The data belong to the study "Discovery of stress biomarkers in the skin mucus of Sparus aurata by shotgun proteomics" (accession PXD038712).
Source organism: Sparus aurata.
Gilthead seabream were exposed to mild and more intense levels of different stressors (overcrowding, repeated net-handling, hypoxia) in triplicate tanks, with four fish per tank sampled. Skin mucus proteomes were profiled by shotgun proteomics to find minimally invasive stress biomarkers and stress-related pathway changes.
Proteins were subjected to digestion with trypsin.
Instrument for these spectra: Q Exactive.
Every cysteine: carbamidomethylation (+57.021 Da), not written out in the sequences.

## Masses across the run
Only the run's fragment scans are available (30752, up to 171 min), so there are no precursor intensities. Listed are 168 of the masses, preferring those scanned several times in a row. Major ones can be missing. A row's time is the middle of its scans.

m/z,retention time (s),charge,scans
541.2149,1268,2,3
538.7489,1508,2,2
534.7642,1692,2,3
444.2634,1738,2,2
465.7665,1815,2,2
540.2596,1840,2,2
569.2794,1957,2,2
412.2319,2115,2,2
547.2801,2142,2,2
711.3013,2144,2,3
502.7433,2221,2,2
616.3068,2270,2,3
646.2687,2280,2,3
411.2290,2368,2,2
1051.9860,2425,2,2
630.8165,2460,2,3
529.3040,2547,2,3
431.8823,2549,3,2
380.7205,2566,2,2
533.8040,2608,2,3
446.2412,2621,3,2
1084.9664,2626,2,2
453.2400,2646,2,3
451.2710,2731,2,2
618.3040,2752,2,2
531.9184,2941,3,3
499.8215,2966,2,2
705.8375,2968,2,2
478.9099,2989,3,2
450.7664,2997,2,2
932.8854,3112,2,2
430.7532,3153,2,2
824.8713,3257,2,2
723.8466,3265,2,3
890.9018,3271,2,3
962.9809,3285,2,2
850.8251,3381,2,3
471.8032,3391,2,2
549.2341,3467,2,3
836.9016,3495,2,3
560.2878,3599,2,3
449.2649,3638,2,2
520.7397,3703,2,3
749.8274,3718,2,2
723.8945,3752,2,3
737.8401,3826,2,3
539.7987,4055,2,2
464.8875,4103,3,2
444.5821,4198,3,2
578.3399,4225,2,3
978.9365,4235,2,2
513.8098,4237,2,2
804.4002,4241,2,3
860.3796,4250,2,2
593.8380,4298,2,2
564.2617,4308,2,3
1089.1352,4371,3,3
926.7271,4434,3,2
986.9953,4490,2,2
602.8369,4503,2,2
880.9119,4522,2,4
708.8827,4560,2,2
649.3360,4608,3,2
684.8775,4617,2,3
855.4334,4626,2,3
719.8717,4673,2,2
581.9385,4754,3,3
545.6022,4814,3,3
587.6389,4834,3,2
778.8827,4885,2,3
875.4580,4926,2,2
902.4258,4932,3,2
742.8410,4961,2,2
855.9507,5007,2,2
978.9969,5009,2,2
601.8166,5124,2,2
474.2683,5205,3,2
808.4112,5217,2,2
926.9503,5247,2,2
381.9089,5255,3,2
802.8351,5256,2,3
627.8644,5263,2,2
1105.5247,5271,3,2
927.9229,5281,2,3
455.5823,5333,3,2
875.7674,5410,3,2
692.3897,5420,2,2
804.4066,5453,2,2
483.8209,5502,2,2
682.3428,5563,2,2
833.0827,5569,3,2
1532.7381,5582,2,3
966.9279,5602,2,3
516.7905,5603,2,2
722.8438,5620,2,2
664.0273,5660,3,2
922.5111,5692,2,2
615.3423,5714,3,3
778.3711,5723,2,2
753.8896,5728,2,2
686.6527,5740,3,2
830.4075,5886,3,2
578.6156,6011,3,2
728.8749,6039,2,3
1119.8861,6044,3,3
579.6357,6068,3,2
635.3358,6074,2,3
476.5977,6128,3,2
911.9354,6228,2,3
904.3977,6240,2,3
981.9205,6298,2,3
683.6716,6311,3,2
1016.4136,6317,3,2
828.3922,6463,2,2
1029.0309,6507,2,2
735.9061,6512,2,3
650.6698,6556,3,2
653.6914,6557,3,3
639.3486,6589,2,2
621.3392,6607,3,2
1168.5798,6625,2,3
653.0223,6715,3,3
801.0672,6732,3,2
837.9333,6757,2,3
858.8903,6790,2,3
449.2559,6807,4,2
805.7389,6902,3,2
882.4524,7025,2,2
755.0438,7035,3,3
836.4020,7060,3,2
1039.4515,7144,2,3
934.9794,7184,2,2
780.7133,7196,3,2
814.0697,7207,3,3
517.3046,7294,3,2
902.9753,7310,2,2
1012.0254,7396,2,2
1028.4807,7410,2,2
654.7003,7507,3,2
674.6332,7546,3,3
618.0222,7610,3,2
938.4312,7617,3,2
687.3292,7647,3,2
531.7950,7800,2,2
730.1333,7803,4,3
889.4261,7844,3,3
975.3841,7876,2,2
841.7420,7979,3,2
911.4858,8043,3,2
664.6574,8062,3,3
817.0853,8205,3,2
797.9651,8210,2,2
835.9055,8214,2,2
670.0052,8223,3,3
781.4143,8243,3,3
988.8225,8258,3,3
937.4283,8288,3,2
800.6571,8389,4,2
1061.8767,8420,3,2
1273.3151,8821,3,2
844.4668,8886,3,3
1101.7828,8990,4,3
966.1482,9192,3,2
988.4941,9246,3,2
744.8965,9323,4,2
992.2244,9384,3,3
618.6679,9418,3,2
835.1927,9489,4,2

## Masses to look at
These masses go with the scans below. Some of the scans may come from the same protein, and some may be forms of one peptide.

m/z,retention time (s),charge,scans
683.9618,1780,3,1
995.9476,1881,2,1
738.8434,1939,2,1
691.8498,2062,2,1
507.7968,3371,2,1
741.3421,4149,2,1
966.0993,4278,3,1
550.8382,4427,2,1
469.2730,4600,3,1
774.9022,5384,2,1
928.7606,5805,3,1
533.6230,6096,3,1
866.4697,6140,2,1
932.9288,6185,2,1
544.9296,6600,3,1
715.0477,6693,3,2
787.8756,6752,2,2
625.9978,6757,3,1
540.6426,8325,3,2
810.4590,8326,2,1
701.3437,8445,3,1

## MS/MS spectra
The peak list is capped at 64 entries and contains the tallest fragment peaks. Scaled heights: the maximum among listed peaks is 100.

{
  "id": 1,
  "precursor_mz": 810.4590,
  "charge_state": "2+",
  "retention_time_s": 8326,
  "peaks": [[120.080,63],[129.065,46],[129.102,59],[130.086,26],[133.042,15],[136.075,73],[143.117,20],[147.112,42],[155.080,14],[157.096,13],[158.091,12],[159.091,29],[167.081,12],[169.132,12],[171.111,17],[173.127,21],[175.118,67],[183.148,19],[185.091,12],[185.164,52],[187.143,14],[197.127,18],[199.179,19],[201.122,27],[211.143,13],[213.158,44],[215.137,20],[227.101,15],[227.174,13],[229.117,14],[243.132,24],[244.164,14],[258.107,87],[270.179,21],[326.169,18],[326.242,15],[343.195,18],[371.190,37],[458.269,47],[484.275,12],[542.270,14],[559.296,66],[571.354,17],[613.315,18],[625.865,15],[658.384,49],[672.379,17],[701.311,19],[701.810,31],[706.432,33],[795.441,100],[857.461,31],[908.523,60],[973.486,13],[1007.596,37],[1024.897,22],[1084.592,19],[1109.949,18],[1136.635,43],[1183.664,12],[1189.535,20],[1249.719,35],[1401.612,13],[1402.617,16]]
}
Candidate peptides:
- GAEILEVLHSLPSVR (confidence 99%)
Source protein: 26S proteasome non-ATPase regulatory subunit 6 (PSMD6, A0A671UKQ7)
Explained peaks:
mz,ion
795.441,y7
258.107,b3
175.118,y1
908.523,y8
658.384,y6
458.269,y4
129.065,b2
1136.635,y10
371.190,b4
1007.596,y9
1249.719,y11
343.195,a4
613.315,b6
571.354,y5
484.275,b5
158.091,y1-NH3

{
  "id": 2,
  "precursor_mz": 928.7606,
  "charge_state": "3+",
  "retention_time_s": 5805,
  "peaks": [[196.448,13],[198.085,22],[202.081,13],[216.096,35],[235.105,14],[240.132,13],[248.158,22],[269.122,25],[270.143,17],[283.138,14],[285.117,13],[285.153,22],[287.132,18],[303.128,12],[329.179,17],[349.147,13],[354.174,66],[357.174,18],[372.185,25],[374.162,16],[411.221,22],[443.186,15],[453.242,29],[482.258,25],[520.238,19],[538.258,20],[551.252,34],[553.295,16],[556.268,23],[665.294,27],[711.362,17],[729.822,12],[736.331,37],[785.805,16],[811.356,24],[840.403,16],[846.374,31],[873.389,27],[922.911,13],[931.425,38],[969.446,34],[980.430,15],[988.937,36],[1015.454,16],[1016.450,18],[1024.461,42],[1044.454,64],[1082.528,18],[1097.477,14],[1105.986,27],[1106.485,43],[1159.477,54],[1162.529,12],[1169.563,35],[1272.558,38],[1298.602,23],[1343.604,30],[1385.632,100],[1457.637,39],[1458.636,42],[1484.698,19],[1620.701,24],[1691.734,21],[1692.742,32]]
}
Candidate peptides: no confident match

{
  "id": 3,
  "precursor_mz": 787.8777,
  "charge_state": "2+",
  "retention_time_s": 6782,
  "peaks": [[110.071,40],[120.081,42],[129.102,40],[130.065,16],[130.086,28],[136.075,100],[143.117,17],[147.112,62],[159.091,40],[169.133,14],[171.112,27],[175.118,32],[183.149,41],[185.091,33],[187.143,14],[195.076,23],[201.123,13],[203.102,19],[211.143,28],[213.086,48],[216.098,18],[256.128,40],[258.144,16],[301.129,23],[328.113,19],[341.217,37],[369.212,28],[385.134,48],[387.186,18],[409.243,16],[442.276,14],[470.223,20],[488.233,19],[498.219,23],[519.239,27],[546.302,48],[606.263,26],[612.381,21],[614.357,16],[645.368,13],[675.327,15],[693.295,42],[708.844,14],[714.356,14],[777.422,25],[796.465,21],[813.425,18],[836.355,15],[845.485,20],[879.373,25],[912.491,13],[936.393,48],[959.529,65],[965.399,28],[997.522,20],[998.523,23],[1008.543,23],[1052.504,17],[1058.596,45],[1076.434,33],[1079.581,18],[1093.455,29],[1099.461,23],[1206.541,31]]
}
Candidate peptides:
- TGPLIQEMWDQEK (confidence 99%)
Source protein: 5-demethoxyubiquinone hydroxylase, mitochondrial (COQ7, A0A2D1CH66)
Explained peaks:
mz,ion
147.112,y1
129.102,y1-H2O
256.128,b3
159.091,immonium W
341.217,a4
1076.434,y8-NH3
1206.541,y9
1093.455,y8
130.086,y1-NH3
369.212,b4
965.399,y7
519.239,y4
387.186,y3-NH3
258.144,y2-H2O
836.355,y6
708.844,y11 2+
Probable second peptide in the scan: ETDGLVNSLVHYVK (2+, m/z 787.41): y3 409.243, y4 546.302, y5 645.368, y7 845.485, y8 959.529, y9 1058.596

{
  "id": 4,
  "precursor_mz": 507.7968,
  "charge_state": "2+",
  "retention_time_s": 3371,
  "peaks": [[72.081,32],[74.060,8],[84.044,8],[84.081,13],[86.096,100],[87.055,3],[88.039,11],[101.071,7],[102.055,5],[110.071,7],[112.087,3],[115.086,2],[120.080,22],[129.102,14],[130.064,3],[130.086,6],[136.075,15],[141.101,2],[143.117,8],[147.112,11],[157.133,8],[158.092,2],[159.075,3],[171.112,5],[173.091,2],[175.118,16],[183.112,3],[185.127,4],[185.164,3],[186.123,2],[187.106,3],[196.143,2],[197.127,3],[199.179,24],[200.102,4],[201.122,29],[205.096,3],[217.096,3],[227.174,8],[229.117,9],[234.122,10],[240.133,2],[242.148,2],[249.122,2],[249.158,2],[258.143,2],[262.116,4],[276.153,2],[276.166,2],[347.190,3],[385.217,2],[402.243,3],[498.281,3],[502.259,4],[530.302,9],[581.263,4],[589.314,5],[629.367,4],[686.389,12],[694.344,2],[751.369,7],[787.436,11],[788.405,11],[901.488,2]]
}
Candidate peptides:
- LLAQLEAEK (confidence 99%)
Source protein: TATA element modulatory factor 1 (TMF1, A0A671V7W7)
Explained peaks:
mz,ion
86.096,immonium L/I
199.179,a2
129.102,y1-H2O
84.081,immonium K-NH3
788.405,y7
147.112,y1
84.044,immonium E-H2O
227.174,b2
101.071,immonium Q
130.086,y1-NH3
589.314,y5
102.055,immonium E
347.190,y3
258.143,y2-H2O
901.488,y8
276.153,y2

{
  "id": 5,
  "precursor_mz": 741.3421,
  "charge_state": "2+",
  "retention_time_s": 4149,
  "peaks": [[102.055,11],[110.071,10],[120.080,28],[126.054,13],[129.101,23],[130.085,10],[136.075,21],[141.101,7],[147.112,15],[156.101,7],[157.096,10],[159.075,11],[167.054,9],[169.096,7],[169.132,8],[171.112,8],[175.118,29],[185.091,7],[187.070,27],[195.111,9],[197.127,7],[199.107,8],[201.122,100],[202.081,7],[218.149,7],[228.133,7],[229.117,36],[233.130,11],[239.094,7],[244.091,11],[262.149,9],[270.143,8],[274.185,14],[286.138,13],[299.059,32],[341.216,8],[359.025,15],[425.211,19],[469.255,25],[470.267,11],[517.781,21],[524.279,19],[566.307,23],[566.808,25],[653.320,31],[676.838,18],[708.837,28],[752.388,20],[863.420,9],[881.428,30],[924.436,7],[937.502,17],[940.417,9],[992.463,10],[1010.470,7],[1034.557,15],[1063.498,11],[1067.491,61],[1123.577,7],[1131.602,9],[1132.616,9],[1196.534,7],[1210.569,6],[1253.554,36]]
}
Candidate peptides:
- DIGEGEEVEVYSR (confidence 99%)
Source protein: FMR1 autosomal homolog 2 (FXR2, A0A671XTU1)
Explained peaks:
mz,ion
201.122,a2
1067.491,y9
229.117,b2
1253.554,y11
653.320,y5
881.428,y7
175.118,y1
187.070,internal GE
136.075,immonium Y
752.388,y6
425.211,y3
524.279,y4
286.138,b3
159.075,internal GE-CO
244.091,internal GEG
102.055,immonium E
992.463,y8-H2O
262.149,y2
863.420,y7-H2O
171.112,internal IG
1010.470,y8
1196.534,y10

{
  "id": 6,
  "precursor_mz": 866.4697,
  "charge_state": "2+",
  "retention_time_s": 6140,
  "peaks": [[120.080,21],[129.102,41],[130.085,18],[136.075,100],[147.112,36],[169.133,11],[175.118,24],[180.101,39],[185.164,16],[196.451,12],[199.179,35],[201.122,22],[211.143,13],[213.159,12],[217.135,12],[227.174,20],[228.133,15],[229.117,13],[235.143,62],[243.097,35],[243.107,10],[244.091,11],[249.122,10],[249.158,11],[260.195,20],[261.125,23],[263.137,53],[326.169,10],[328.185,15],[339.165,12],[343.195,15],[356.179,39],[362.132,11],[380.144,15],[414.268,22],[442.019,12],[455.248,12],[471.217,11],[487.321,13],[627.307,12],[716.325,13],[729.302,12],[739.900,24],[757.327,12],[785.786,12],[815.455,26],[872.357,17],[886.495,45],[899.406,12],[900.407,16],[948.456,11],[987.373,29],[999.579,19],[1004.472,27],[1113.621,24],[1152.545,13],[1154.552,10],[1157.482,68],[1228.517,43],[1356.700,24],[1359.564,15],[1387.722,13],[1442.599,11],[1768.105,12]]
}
Candidate peptides:
- VYIDQNLAAQENILK (confidence 99%)
Source protein: Tyrosine-protein phosphatase non-receptor type 23 (PTPN23, A0A671VJB7)
Explained peaks:
mz,ion
136.075,immonium Y
235.143,a2
263.137,b2
886.495,y8
129.102,y1-H2O
147.112,y1
815.455,y7
1356.700,y12
1113.621,y10
260.195,y2
999.579,y9
130.085,y1-NH3
487.321,y4
716.325,b6-NH3
471.217,internal IDQN
Probable second peptide in the scan: LLM(ox)MAGIDDCYTSAR (2+, m/z 866.89): y1 175.118, b2 227.174, y6 757.327, y7 872.357, y8 987.373, y10 1157.482, y11 1228.517, y12 1359.564

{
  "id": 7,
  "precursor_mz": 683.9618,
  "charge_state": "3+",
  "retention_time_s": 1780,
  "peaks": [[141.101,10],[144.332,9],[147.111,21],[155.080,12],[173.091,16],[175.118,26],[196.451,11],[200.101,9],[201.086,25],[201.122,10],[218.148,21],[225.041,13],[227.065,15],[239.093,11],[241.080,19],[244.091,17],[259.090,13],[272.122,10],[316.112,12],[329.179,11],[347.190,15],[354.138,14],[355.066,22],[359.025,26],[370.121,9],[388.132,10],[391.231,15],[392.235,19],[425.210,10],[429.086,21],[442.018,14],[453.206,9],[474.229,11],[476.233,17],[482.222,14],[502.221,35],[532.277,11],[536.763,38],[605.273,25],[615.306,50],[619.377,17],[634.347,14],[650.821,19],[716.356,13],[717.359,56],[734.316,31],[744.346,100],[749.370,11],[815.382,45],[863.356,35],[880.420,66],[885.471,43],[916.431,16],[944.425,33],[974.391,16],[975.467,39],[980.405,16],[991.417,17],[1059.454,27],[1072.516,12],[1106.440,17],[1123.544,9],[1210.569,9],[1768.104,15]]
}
Candidate peptides:
- SREELEAEDQEEEEEAK (confidence 99%)
Source protein: UTP3 small subunit processome component (utp3, A0A671WC09)
Explained peaks:
mz,ion
744.346,b6
615.306,b5
815.382,b7
863.356,y7
502.221,b4
944.425,b8
734.316,y6
1059.454,b9
605.273,y5
147.111,y1
218.148,y2
476.233,y4
1106.440,y9
991.417,y8
974.391,y8-NH3
916.431,a8
347.190,y3
716.356,a6
316.112,internal AED
329.179,y3-H2O
474.229,a4
201.122,y2-NH3
388.132,internal EEE
370.121,internal EEE-H2O

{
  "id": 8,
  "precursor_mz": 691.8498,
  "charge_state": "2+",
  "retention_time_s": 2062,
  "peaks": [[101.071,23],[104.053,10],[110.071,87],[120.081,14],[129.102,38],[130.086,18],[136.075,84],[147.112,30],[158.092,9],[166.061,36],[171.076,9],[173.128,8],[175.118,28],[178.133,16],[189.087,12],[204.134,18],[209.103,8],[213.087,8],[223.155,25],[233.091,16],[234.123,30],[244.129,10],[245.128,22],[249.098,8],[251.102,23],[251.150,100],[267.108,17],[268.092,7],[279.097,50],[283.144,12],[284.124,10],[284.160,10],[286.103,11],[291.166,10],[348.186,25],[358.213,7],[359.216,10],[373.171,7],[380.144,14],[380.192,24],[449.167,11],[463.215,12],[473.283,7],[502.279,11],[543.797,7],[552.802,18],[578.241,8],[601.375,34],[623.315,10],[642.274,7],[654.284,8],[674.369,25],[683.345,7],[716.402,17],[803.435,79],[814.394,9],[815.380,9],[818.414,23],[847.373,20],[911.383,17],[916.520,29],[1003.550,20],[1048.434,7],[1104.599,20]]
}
Candidate peptides:
- YDTSLSDGQLRK (confidence 99%)
Source protein: GDP-L-fucose synthase (GFUS, A0A671UWY8)
Explained peaks:
mz,ion
136.075,immonium Y
803.435,y7
279.097,b2
129.102,y1-H2O
601.375,y5
147.112,y1
916.520,y8
101.071,immonium Q
251.102,a2
1104.599,y10
1003.550,y9
130.086,y1-NH3
552.802,y10 2+
716.402,y6
380.144,b3
449.167,b4-H2O
502.279,y9 2+
543.797,y10-H2O 2+
373.171,internal LSDG
Probable second peptide in the scan: LHETAAMAAQHSM(ox)VDDGSGK (3+, m/z 691.31): y2 204.134, b2 251.150, y3 291.166, y4 348.186, b3 380.192, y5 463.215, y6 578.241, b6 623.315, y10 1048.434

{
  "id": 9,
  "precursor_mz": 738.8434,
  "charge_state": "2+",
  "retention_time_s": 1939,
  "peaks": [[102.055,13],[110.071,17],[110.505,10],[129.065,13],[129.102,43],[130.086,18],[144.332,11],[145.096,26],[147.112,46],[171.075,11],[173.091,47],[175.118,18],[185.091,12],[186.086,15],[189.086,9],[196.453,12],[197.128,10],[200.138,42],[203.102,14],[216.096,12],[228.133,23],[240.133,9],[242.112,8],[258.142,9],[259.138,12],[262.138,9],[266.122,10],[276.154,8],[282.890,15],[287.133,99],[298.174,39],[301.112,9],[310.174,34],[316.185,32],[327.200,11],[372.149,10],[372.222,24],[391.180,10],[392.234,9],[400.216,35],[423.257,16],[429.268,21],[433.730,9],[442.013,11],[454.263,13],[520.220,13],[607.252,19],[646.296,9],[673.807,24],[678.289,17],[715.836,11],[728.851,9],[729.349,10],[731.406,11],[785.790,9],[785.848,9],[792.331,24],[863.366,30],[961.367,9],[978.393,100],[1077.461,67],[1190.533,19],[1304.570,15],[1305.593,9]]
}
Candidate peptides:
- TANLVDANASEEDK (confidence 99%)
Source protein: RB binding protein 6, ubiquitin ligase (RBBP6, A0A671V6H2)
Explained peaks:
mz,ion
978.393,y9
287.133,b3
1077.461,y10
173.091,b2
147.112,y1
129.102,y1-H2O
200.138,internal NL-CO
400.216,b4
863.366,y8
145.096,a2
372.222,a4
792.331,y7
228.133,internal NL
1190.533,y11
607.252,y5
130.086,y1-NH3
678.289,y6
186.086,internal AN
520.220,y4
102.055,immonium E
259.138,a3
327.200,internal NLV
391.180,y3
372.149,internal DANA
262.138,y2
301.112,internal DAN
961.367,y9-NH3

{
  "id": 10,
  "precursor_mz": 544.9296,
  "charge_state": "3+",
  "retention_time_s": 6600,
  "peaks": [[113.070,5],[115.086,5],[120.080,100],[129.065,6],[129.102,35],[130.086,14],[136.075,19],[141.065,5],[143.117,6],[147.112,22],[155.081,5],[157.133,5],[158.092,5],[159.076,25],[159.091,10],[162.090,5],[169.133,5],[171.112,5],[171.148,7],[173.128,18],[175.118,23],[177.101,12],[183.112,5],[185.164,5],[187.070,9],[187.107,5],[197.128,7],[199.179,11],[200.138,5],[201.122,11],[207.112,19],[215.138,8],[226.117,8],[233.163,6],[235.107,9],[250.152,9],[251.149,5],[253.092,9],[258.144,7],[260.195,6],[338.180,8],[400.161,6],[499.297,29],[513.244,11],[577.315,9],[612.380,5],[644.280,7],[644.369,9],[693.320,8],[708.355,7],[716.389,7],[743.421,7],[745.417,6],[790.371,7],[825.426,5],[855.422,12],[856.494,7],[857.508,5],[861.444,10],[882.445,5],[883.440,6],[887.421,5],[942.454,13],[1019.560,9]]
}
Candidate peptides:
- HDFLMEDTVEQLR (confidence 99%)
Source protein: Methionine--tRNA ligase, cytoplasmic (MARS1, A0A671Y775)
Explained peaks:
mz,ion
120.080,immonium F
175.118,y1
513.244,b4
644.369,y5
253.092,b2
644.280,b5
400.161,b3
745.417,y6
158.092,y1-NH3

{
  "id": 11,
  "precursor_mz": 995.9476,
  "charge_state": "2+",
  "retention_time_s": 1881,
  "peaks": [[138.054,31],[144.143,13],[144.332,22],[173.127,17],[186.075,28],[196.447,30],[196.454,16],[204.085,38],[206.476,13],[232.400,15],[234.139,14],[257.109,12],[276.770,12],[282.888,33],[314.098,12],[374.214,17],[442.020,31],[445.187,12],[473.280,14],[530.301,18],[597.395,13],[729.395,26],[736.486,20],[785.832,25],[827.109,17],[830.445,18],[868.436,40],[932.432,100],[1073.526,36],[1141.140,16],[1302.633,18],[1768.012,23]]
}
Candidate peptides:
- TVEDDETQQDTGAAGVAQR (confidence 90%)
Source protein: SPT3 homolog, SAGA and STAGA complex component (supt3h, A0A671VKZ2)
Explained peaks:
mz,ion
1073.526,y11
729.395,y8
1302.633,y13
830.445,y9
530.301,y5
374.214,y3
173.127,a2
473.280,y4
445.187,b4

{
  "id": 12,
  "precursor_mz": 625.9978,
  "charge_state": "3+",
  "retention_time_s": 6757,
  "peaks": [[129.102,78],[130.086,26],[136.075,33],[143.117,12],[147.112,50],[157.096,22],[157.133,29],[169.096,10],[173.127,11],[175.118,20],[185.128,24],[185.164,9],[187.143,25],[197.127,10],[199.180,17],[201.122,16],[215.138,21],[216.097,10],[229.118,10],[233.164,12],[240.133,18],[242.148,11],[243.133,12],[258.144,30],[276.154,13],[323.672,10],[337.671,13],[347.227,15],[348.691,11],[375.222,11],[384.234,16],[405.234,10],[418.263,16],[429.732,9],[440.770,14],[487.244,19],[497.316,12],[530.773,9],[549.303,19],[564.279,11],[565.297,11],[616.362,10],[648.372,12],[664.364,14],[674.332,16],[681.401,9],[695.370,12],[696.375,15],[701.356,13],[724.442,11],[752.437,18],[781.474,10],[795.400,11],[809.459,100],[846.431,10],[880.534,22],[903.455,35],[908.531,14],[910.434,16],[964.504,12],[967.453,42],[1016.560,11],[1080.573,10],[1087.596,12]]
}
Candidate peptides: unidentified

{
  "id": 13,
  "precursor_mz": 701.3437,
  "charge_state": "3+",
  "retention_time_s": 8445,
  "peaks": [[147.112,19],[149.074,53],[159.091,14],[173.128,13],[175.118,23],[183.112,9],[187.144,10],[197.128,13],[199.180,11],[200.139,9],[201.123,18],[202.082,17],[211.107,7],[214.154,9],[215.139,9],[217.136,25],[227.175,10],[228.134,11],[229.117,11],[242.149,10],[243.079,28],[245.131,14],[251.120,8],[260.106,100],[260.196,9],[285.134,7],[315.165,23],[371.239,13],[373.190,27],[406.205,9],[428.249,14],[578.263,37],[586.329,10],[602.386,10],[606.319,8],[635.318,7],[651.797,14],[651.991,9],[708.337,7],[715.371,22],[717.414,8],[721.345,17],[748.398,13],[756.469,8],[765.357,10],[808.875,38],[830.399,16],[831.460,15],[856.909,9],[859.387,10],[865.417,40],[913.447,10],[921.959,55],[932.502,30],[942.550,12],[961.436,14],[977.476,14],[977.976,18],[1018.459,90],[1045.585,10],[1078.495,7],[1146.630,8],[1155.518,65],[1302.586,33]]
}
Candidate peptides:
- MQLLSNLFHGMDENTPVR (confidence 99%)
Source protein: Eukaryotic translation initiation factor 3 subunit M (EIF3M, A0A671VKU3)
Explained peaks:
mz,ion
260.106,b2
1018.459,y9
1155.518,y10
921.959,y16 2+
865.417,y15 2+
808.875,y14 2+
578.263,y10 2+
1302.586,y11
243.079,b2-NH3
373.190,b3
175.118,y1
315.165,internal LSN
715.371,y6
977.976,y17-NH3 2+ isotope
201.123,internal LS
202.082,internal SN
830.399,y7
961.436,y8
428.249,internal LLSN
651.797,y11 2+
977.476,y17-NH3 2+
197.128,internal PV
173.128,internal LS-CO
371.239,y3
199.180,internal LL-CO
228.134,y4-NH3 2+
765.357,y13 2+
586.329,y5
913.447,y16-NH3 2+
242.149,internal QL
227.175,internal LL
856.909,y15-NH3 2+
183.112,internal LS-H2O
214.154,internal QL-CO
708.337,y12 2+
285.134,internal FH
Probable second peptide in the scan: MLVDDIGDVTITNDGATILK (3+, m/z 702.04): y1 147.112, b2 245.131, y2 260.196, y6 602.386, y7 717.414, y8 831.460, b8 859.387, y9 932.502, y10 1045.585, y11 1146.630

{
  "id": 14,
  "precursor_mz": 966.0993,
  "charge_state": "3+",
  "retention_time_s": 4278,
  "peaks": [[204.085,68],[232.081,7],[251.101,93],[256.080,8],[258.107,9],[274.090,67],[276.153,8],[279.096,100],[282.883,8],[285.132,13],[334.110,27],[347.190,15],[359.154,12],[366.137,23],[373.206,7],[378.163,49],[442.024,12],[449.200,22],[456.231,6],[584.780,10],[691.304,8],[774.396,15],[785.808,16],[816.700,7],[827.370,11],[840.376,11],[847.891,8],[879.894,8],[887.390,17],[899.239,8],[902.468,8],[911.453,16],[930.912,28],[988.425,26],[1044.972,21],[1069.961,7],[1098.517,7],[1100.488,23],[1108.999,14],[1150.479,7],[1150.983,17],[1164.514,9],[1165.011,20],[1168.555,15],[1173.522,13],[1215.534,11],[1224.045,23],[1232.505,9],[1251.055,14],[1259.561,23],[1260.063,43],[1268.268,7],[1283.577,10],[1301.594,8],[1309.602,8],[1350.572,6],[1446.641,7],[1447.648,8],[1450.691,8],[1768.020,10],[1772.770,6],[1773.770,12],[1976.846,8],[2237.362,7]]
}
Candidate peptides: no reliable match

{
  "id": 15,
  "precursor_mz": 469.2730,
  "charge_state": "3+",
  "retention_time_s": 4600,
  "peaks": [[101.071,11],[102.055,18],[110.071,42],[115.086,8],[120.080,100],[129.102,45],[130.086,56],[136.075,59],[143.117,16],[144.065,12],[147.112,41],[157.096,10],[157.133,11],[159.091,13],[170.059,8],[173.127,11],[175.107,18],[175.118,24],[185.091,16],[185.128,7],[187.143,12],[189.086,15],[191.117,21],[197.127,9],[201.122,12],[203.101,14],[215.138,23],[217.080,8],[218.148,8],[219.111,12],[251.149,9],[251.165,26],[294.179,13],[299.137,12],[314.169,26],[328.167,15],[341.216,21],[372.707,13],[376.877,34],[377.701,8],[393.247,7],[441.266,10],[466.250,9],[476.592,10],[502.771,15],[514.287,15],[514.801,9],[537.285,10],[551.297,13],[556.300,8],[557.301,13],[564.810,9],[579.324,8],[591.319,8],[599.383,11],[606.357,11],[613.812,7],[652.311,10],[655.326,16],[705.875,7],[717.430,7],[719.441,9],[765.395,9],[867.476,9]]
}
Candidate peptides:
- YRPTHVIHLAAK (confidence 99%)
Source protein: GDP-L-fucose synthase (GFUS, A0A671UWY8)
Explained peaks:
mz,ion
136.075,immonium Y
130.086,y1-NH3
129.102,y1-H2O
110.071,immonium H
147.112,y1
655.326,b5
328.167,b5 2+
502.771,b8 2+
201.122,y2-NH3
867.476,b7
218.148,y2
377.701,b6 2+

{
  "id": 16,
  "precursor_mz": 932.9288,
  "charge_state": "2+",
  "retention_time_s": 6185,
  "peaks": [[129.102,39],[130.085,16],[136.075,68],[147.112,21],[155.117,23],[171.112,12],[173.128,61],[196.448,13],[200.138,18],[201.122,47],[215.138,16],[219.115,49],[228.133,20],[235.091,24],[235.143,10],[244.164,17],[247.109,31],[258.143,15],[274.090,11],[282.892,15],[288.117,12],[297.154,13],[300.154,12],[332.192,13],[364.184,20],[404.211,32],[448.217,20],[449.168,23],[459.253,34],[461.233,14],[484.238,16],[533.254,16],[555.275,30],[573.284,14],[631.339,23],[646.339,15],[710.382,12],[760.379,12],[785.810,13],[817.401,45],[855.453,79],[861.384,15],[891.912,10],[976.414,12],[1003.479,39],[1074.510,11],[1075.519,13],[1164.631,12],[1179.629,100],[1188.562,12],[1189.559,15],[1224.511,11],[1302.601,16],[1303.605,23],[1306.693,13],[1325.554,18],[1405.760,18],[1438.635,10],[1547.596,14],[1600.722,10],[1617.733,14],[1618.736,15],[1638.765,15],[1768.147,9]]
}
Candidate peptides: not identified
Seems to contain ions of: M(ox)VSDINNAWGNLEGAEK (2+, m/z 932.44): y1 147.112, b2 247.109, y4 404.211, b4 449.168, y5 533.254, y6 646.339, y7 760.379, y8 817.401, y9 1003.479, y11 1188.562, y12 1302.601

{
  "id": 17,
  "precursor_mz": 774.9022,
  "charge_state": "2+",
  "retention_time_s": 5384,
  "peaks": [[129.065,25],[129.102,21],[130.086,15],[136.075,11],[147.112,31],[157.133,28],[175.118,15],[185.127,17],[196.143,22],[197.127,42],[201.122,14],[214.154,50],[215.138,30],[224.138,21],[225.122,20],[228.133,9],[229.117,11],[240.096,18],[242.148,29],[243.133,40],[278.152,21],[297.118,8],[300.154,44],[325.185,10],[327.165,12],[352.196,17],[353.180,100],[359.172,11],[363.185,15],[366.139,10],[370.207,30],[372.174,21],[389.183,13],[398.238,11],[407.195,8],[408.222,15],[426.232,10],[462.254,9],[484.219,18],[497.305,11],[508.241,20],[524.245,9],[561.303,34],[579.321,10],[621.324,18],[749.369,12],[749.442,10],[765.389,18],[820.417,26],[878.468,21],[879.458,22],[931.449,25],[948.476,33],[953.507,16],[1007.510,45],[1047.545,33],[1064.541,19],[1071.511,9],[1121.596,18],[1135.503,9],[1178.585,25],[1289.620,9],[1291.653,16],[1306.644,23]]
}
Candidate peptides:
- IEELGQGFNVVSEK (confidence 95%)
Source protein: Complement component C7 (c7a, A0A671V8N2)
Explained peaks:
mz,ion
1007.510,y9
300.154,internal ELG
243.133,b2
147.112,y1
215.138,a2
879.458,y8
129.102,y1-H2O
372.174,b3
225.122,b2-H2O
1064.541,y10
130.086,y1-NH3
363.185,y3
462.254,y4
1289.620,y12-NH3
Probable second peptide in the scan: QLQMVQAQLTEMK (2+, m/z 774.40): b2 242.148, y2 278.152, b3 370.207, y3 407.195, y4 508.241, y5 621.324, y7 820.417, y8 948.476, y9 1047.545, y10 1178.585, y11 1306.644

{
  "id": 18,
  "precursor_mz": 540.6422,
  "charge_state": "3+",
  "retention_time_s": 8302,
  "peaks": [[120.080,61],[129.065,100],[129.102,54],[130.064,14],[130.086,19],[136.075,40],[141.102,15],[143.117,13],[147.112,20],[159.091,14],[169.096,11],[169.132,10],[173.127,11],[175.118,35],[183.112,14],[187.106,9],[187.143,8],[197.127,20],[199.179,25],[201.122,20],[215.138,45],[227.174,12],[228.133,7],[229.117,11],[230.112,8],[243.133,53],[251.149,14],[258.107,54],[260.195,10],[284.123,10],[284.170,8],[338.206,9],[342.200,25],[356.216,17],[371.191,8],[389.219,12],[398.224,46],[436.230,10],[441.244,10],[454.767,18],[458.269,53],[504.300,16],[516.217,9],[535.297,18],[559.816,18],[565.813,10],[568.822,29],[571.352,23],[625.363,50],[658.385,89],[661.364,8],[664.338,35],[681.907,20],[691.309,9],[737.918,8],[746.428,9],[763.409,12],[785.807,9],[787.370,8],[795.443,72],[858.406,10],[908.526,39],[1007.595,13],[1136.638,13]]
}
Same neutral mass as scan 1, in a different charge state and at about the same time. Recurring here: scan 1's y1, y4, y5, y6, y7, y8, y9 and y10.
Candidate peptides:
- GAEILEVLHSLPSVR (confidence 99%)
Source protein: 26S proteasome non-ATPase regulatory subunit 6 (PSMD6, A0A671UKQ7)
Explained peaks:
mz,ion
129.065,b2
658.385,y6
795.443,y7
258.107,b3
458.269,y4
243.133,internal EI
625.363,y11 2+
398.224,y7 2+
215.138,internal EI-CO
908.526,y8
175.118,y1
568.822,y10 2+
342.200,internal LEV
199.179,internal IL-CO
571.352,y5
681.907,y12 2+
201.122,internal SL
454.767,y8 2+
559.816,y10-H2O 2+
356.216,internal EIL
504.300,y9 2+
183.112,internal SL-H2O
251.149,internal LH
1136.638,y10
1007.595,y9
389.219,y7-H2O 2+
227.174,internal IL
169.096,internal SV-H2O
173.127,internal SL-CO
229.117,internal EV
441.244,y4-NH3
746.428,y13 2+
338.206,internal EIL-H2O
187.106,internal SV
371.191,b4
230.112,a3
737.918,y13-NH3 2+

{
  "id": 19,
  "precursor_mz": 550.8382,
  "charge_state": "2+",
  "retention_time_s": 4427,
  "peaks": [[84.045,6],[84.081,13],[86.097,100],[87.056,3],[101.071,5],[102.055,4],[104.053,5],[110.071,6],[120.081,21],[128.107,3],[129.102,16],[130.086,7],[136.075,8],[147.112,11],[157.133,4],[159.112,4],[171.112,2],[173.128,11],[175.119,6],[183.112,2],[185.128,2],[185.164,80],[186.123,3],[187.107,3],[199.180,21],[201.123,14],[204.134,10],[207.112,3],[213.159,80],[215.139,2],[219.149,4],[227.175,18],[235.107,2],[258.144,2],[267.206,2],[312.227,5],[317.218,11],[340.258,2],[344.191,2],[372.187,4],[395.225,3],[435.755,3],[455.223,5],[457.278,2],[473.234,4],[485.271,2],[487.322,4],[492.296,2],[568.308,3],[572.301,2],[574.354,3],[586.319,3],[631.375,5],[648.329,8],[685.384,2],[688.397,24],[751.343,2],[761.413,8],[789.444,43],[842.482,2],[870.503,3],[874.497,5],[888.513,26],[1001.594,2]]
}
Candidate peptides:
- VLVTGGSGLLGK (confidence 99%)
Source protein: GDP-L-fucose synthase (GFUS, A0A671UWY8)
Explained peaks:
mz,ion
86.097,immonium L/I
213.159,b2
185.164,a2
789.444,y9
888.513,y10
688.397,y8
199.180,internal LL-CO
227.175,internal LL
129.102,y1-H2O
201.123,internal VT
84.081,immonium K-NH3
317.218,y3
147.112,y1
173.128,internal VT-CO
204.134,y2
130.086,y1-NH3
312.227,b3
631.375,y7
487.322,y5
574.354,y6
186.123,y2-H2O
187.107,y2-NH3
435.755,y10-H2O 2+
395.225,y9 2+
870.503,y10-H2O
258.144,internal VTG
171.112,internal GL
1001.594,y11
492.296,y11-H2O 2+
183.112,internal VT-H2O

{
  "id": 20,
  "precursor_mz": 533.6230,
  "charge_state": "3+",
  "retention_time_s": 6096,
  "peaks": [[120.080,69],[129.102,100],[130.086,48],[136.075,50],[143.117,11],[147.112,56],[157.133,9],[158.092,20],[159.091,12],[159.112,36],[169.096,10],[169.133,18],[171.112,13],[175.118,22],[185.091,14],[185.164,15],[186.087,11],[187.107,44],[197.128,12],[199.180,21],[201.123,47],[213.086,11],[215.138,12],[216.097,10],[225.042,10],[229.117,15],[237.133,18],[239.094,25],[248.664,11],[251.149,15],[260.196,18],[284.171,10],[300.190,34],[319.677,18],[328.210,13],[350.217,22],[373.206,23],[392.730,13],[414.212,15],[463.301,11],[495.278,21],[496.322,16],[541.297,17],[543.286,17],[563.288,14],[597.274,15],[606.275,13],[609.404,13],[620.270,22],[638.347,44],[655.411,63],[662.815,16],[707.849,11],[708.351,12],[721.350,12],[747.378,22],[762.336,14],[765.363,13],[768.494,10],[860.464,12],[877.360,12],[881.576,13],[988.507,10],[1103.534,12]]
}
Candidate peptides:
- DPDRYTELLHVIK (confidence 99%)
Source protein: 5-demethoxyubiquinone hydroxylase, mitochondrial (COQ7, A0A2D1CH66)
Explained peaks:
mz,ion
129.102,y1-H2O
147.112,y1
136.075,immonium Y
130.086,y1-NH3
495.278,y12 3+
260.196,y2
496.322,y4
185.091,a2
609.404,y5
1103.534,b9
877.360,b7
248.664,y4 2+
213.086,b2
Probable second peptide in the scan: SVLLPVLQAK (2+, m/z 534.35): b2 187.107, b3 300.190, y6 655.411, y7 768.494, y8 881.576

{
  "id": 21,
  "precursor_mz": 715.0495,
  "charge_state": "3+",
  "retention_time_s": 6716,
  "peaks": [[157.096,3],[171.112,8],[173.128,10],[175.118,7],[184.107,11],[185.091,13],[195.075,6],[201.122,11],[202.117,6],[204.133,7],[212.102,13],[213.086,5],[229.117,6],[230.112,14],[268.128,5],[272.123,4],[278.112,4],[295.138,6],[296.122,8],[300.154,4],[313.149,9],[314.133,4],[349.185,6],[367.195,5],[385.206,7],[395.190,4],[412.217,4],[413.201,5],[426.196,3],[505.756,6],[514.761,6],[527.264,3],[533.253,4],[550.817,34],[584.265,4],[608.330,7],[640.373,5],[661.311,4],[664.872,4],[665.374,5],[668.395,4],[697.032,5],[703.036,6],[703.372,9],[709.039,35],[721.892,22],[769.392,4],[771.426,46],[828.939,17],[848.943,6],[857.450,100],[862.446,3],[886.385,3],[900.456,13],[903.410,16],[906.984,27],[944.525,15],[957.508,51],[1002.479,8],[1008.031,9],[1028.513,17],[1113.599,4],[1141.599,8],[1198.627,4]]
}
Candidate peptides:
- QTTVGDVNIDRPGIFNIAGR (confidence 99%)
Source protein: Diazepam binding inhibitor, acyl-CoA binding protein (LOC115576979, A0A671YYQ8)
Explained peaks:
mz,ion
857.450,y16 2+
957.508,y18 2+
771.426,y14 2+
709.039,precursor-H2O 3+
550.817,y10 2+
906.984,y17 2+
721.892,y13 2+
828.939,y15 2+
944.525,y9
230.112,b2
212.102,b2-H2O
201.122,internal TV
173.128,internal TV-CO
313.149,b3-H2O
1008.031,y19 2+
171.112,internal GI
175.118,y1
608.330,y11 2+
848.943,y16-NH3 2+
229.117,internal ID
202.117,a2
213.086,b2-NH3
413.201,b4-NH3
665.374,y12 2+ isotope
272.123,internal VGD
584.265,b6-H2O
1198.627,y11-NH3
314.133,b3-NH3
664.872,y12 2+
412.217,b4-H2O
157.096,internal VG

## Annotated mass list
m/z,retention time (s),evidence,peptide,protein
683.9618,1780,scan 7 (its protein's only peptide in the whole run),SREELEAEDQEEEEEAK,utp3 (rests on one peptide)
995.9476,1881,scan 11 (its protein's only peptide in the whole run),TVEDDETQQDTGAAGVAQR,supt3h (rests on one peptide)
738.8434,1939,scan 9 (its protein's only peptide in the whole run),TANLVDANASEEDK,RBBP6 (rests on one peptide)
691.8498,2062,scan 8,YDTSLSDGQLRK,GFUS
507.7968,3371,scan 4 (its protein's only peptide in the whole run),LLAQLEAEK,TMF1 (rests on one peptide)
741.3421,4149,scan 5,DIGEGEEVEVYSR,FXR2
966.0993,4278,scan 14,not assigned,-
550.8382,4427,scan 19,VLVTGGSGLLGK,GFUS
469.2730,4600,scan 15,YRPTHVIHLAAK,GFUS
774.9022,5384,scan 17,IEELGQGFNVVSEK,c7a
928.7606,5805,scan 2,not assigned,-
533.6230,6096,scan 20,DPDRYTELLHVIK,COQ7
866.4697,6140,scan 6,VYIDQNLAAQENILK,PTPN23
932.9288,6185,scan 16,not assigned,-
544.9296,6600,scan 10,HDFLMEDTVEQLR,MARS1
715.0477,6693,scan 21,QTTVGDVNIDRPGIFNIAGR,"Diazepam binding inhibitor, acyl-CoA binding protein (A0A671YYQ8)"
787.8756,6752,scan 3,TGPLIQEMWDQEK,COQ7
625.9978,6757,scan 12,not assigned,-
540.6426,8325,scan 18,GAEILEVLHSLPSVR,PSMD6
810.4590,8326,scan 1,GAEILEVLHSLPSVR,PSMD6
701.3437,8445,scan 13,MQLLSNLFHGMDENTPVR,EIF3M

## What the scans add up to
- Scans 3 and 20: 2 peptides of 5-demethoxyubiquinone hydroxylase, mitochondrial (COQ7, A0A2D1CH66). These scans cover residues 83-95 and 164-176 of its 221 residues.
- Scans 8, 15 and 19: 3 peptides of GDP-L-fucose synthase (GFUS, A0A671UWY8). These scans cover residues 12-23, 64-75 and 274-285 of its 324 residues.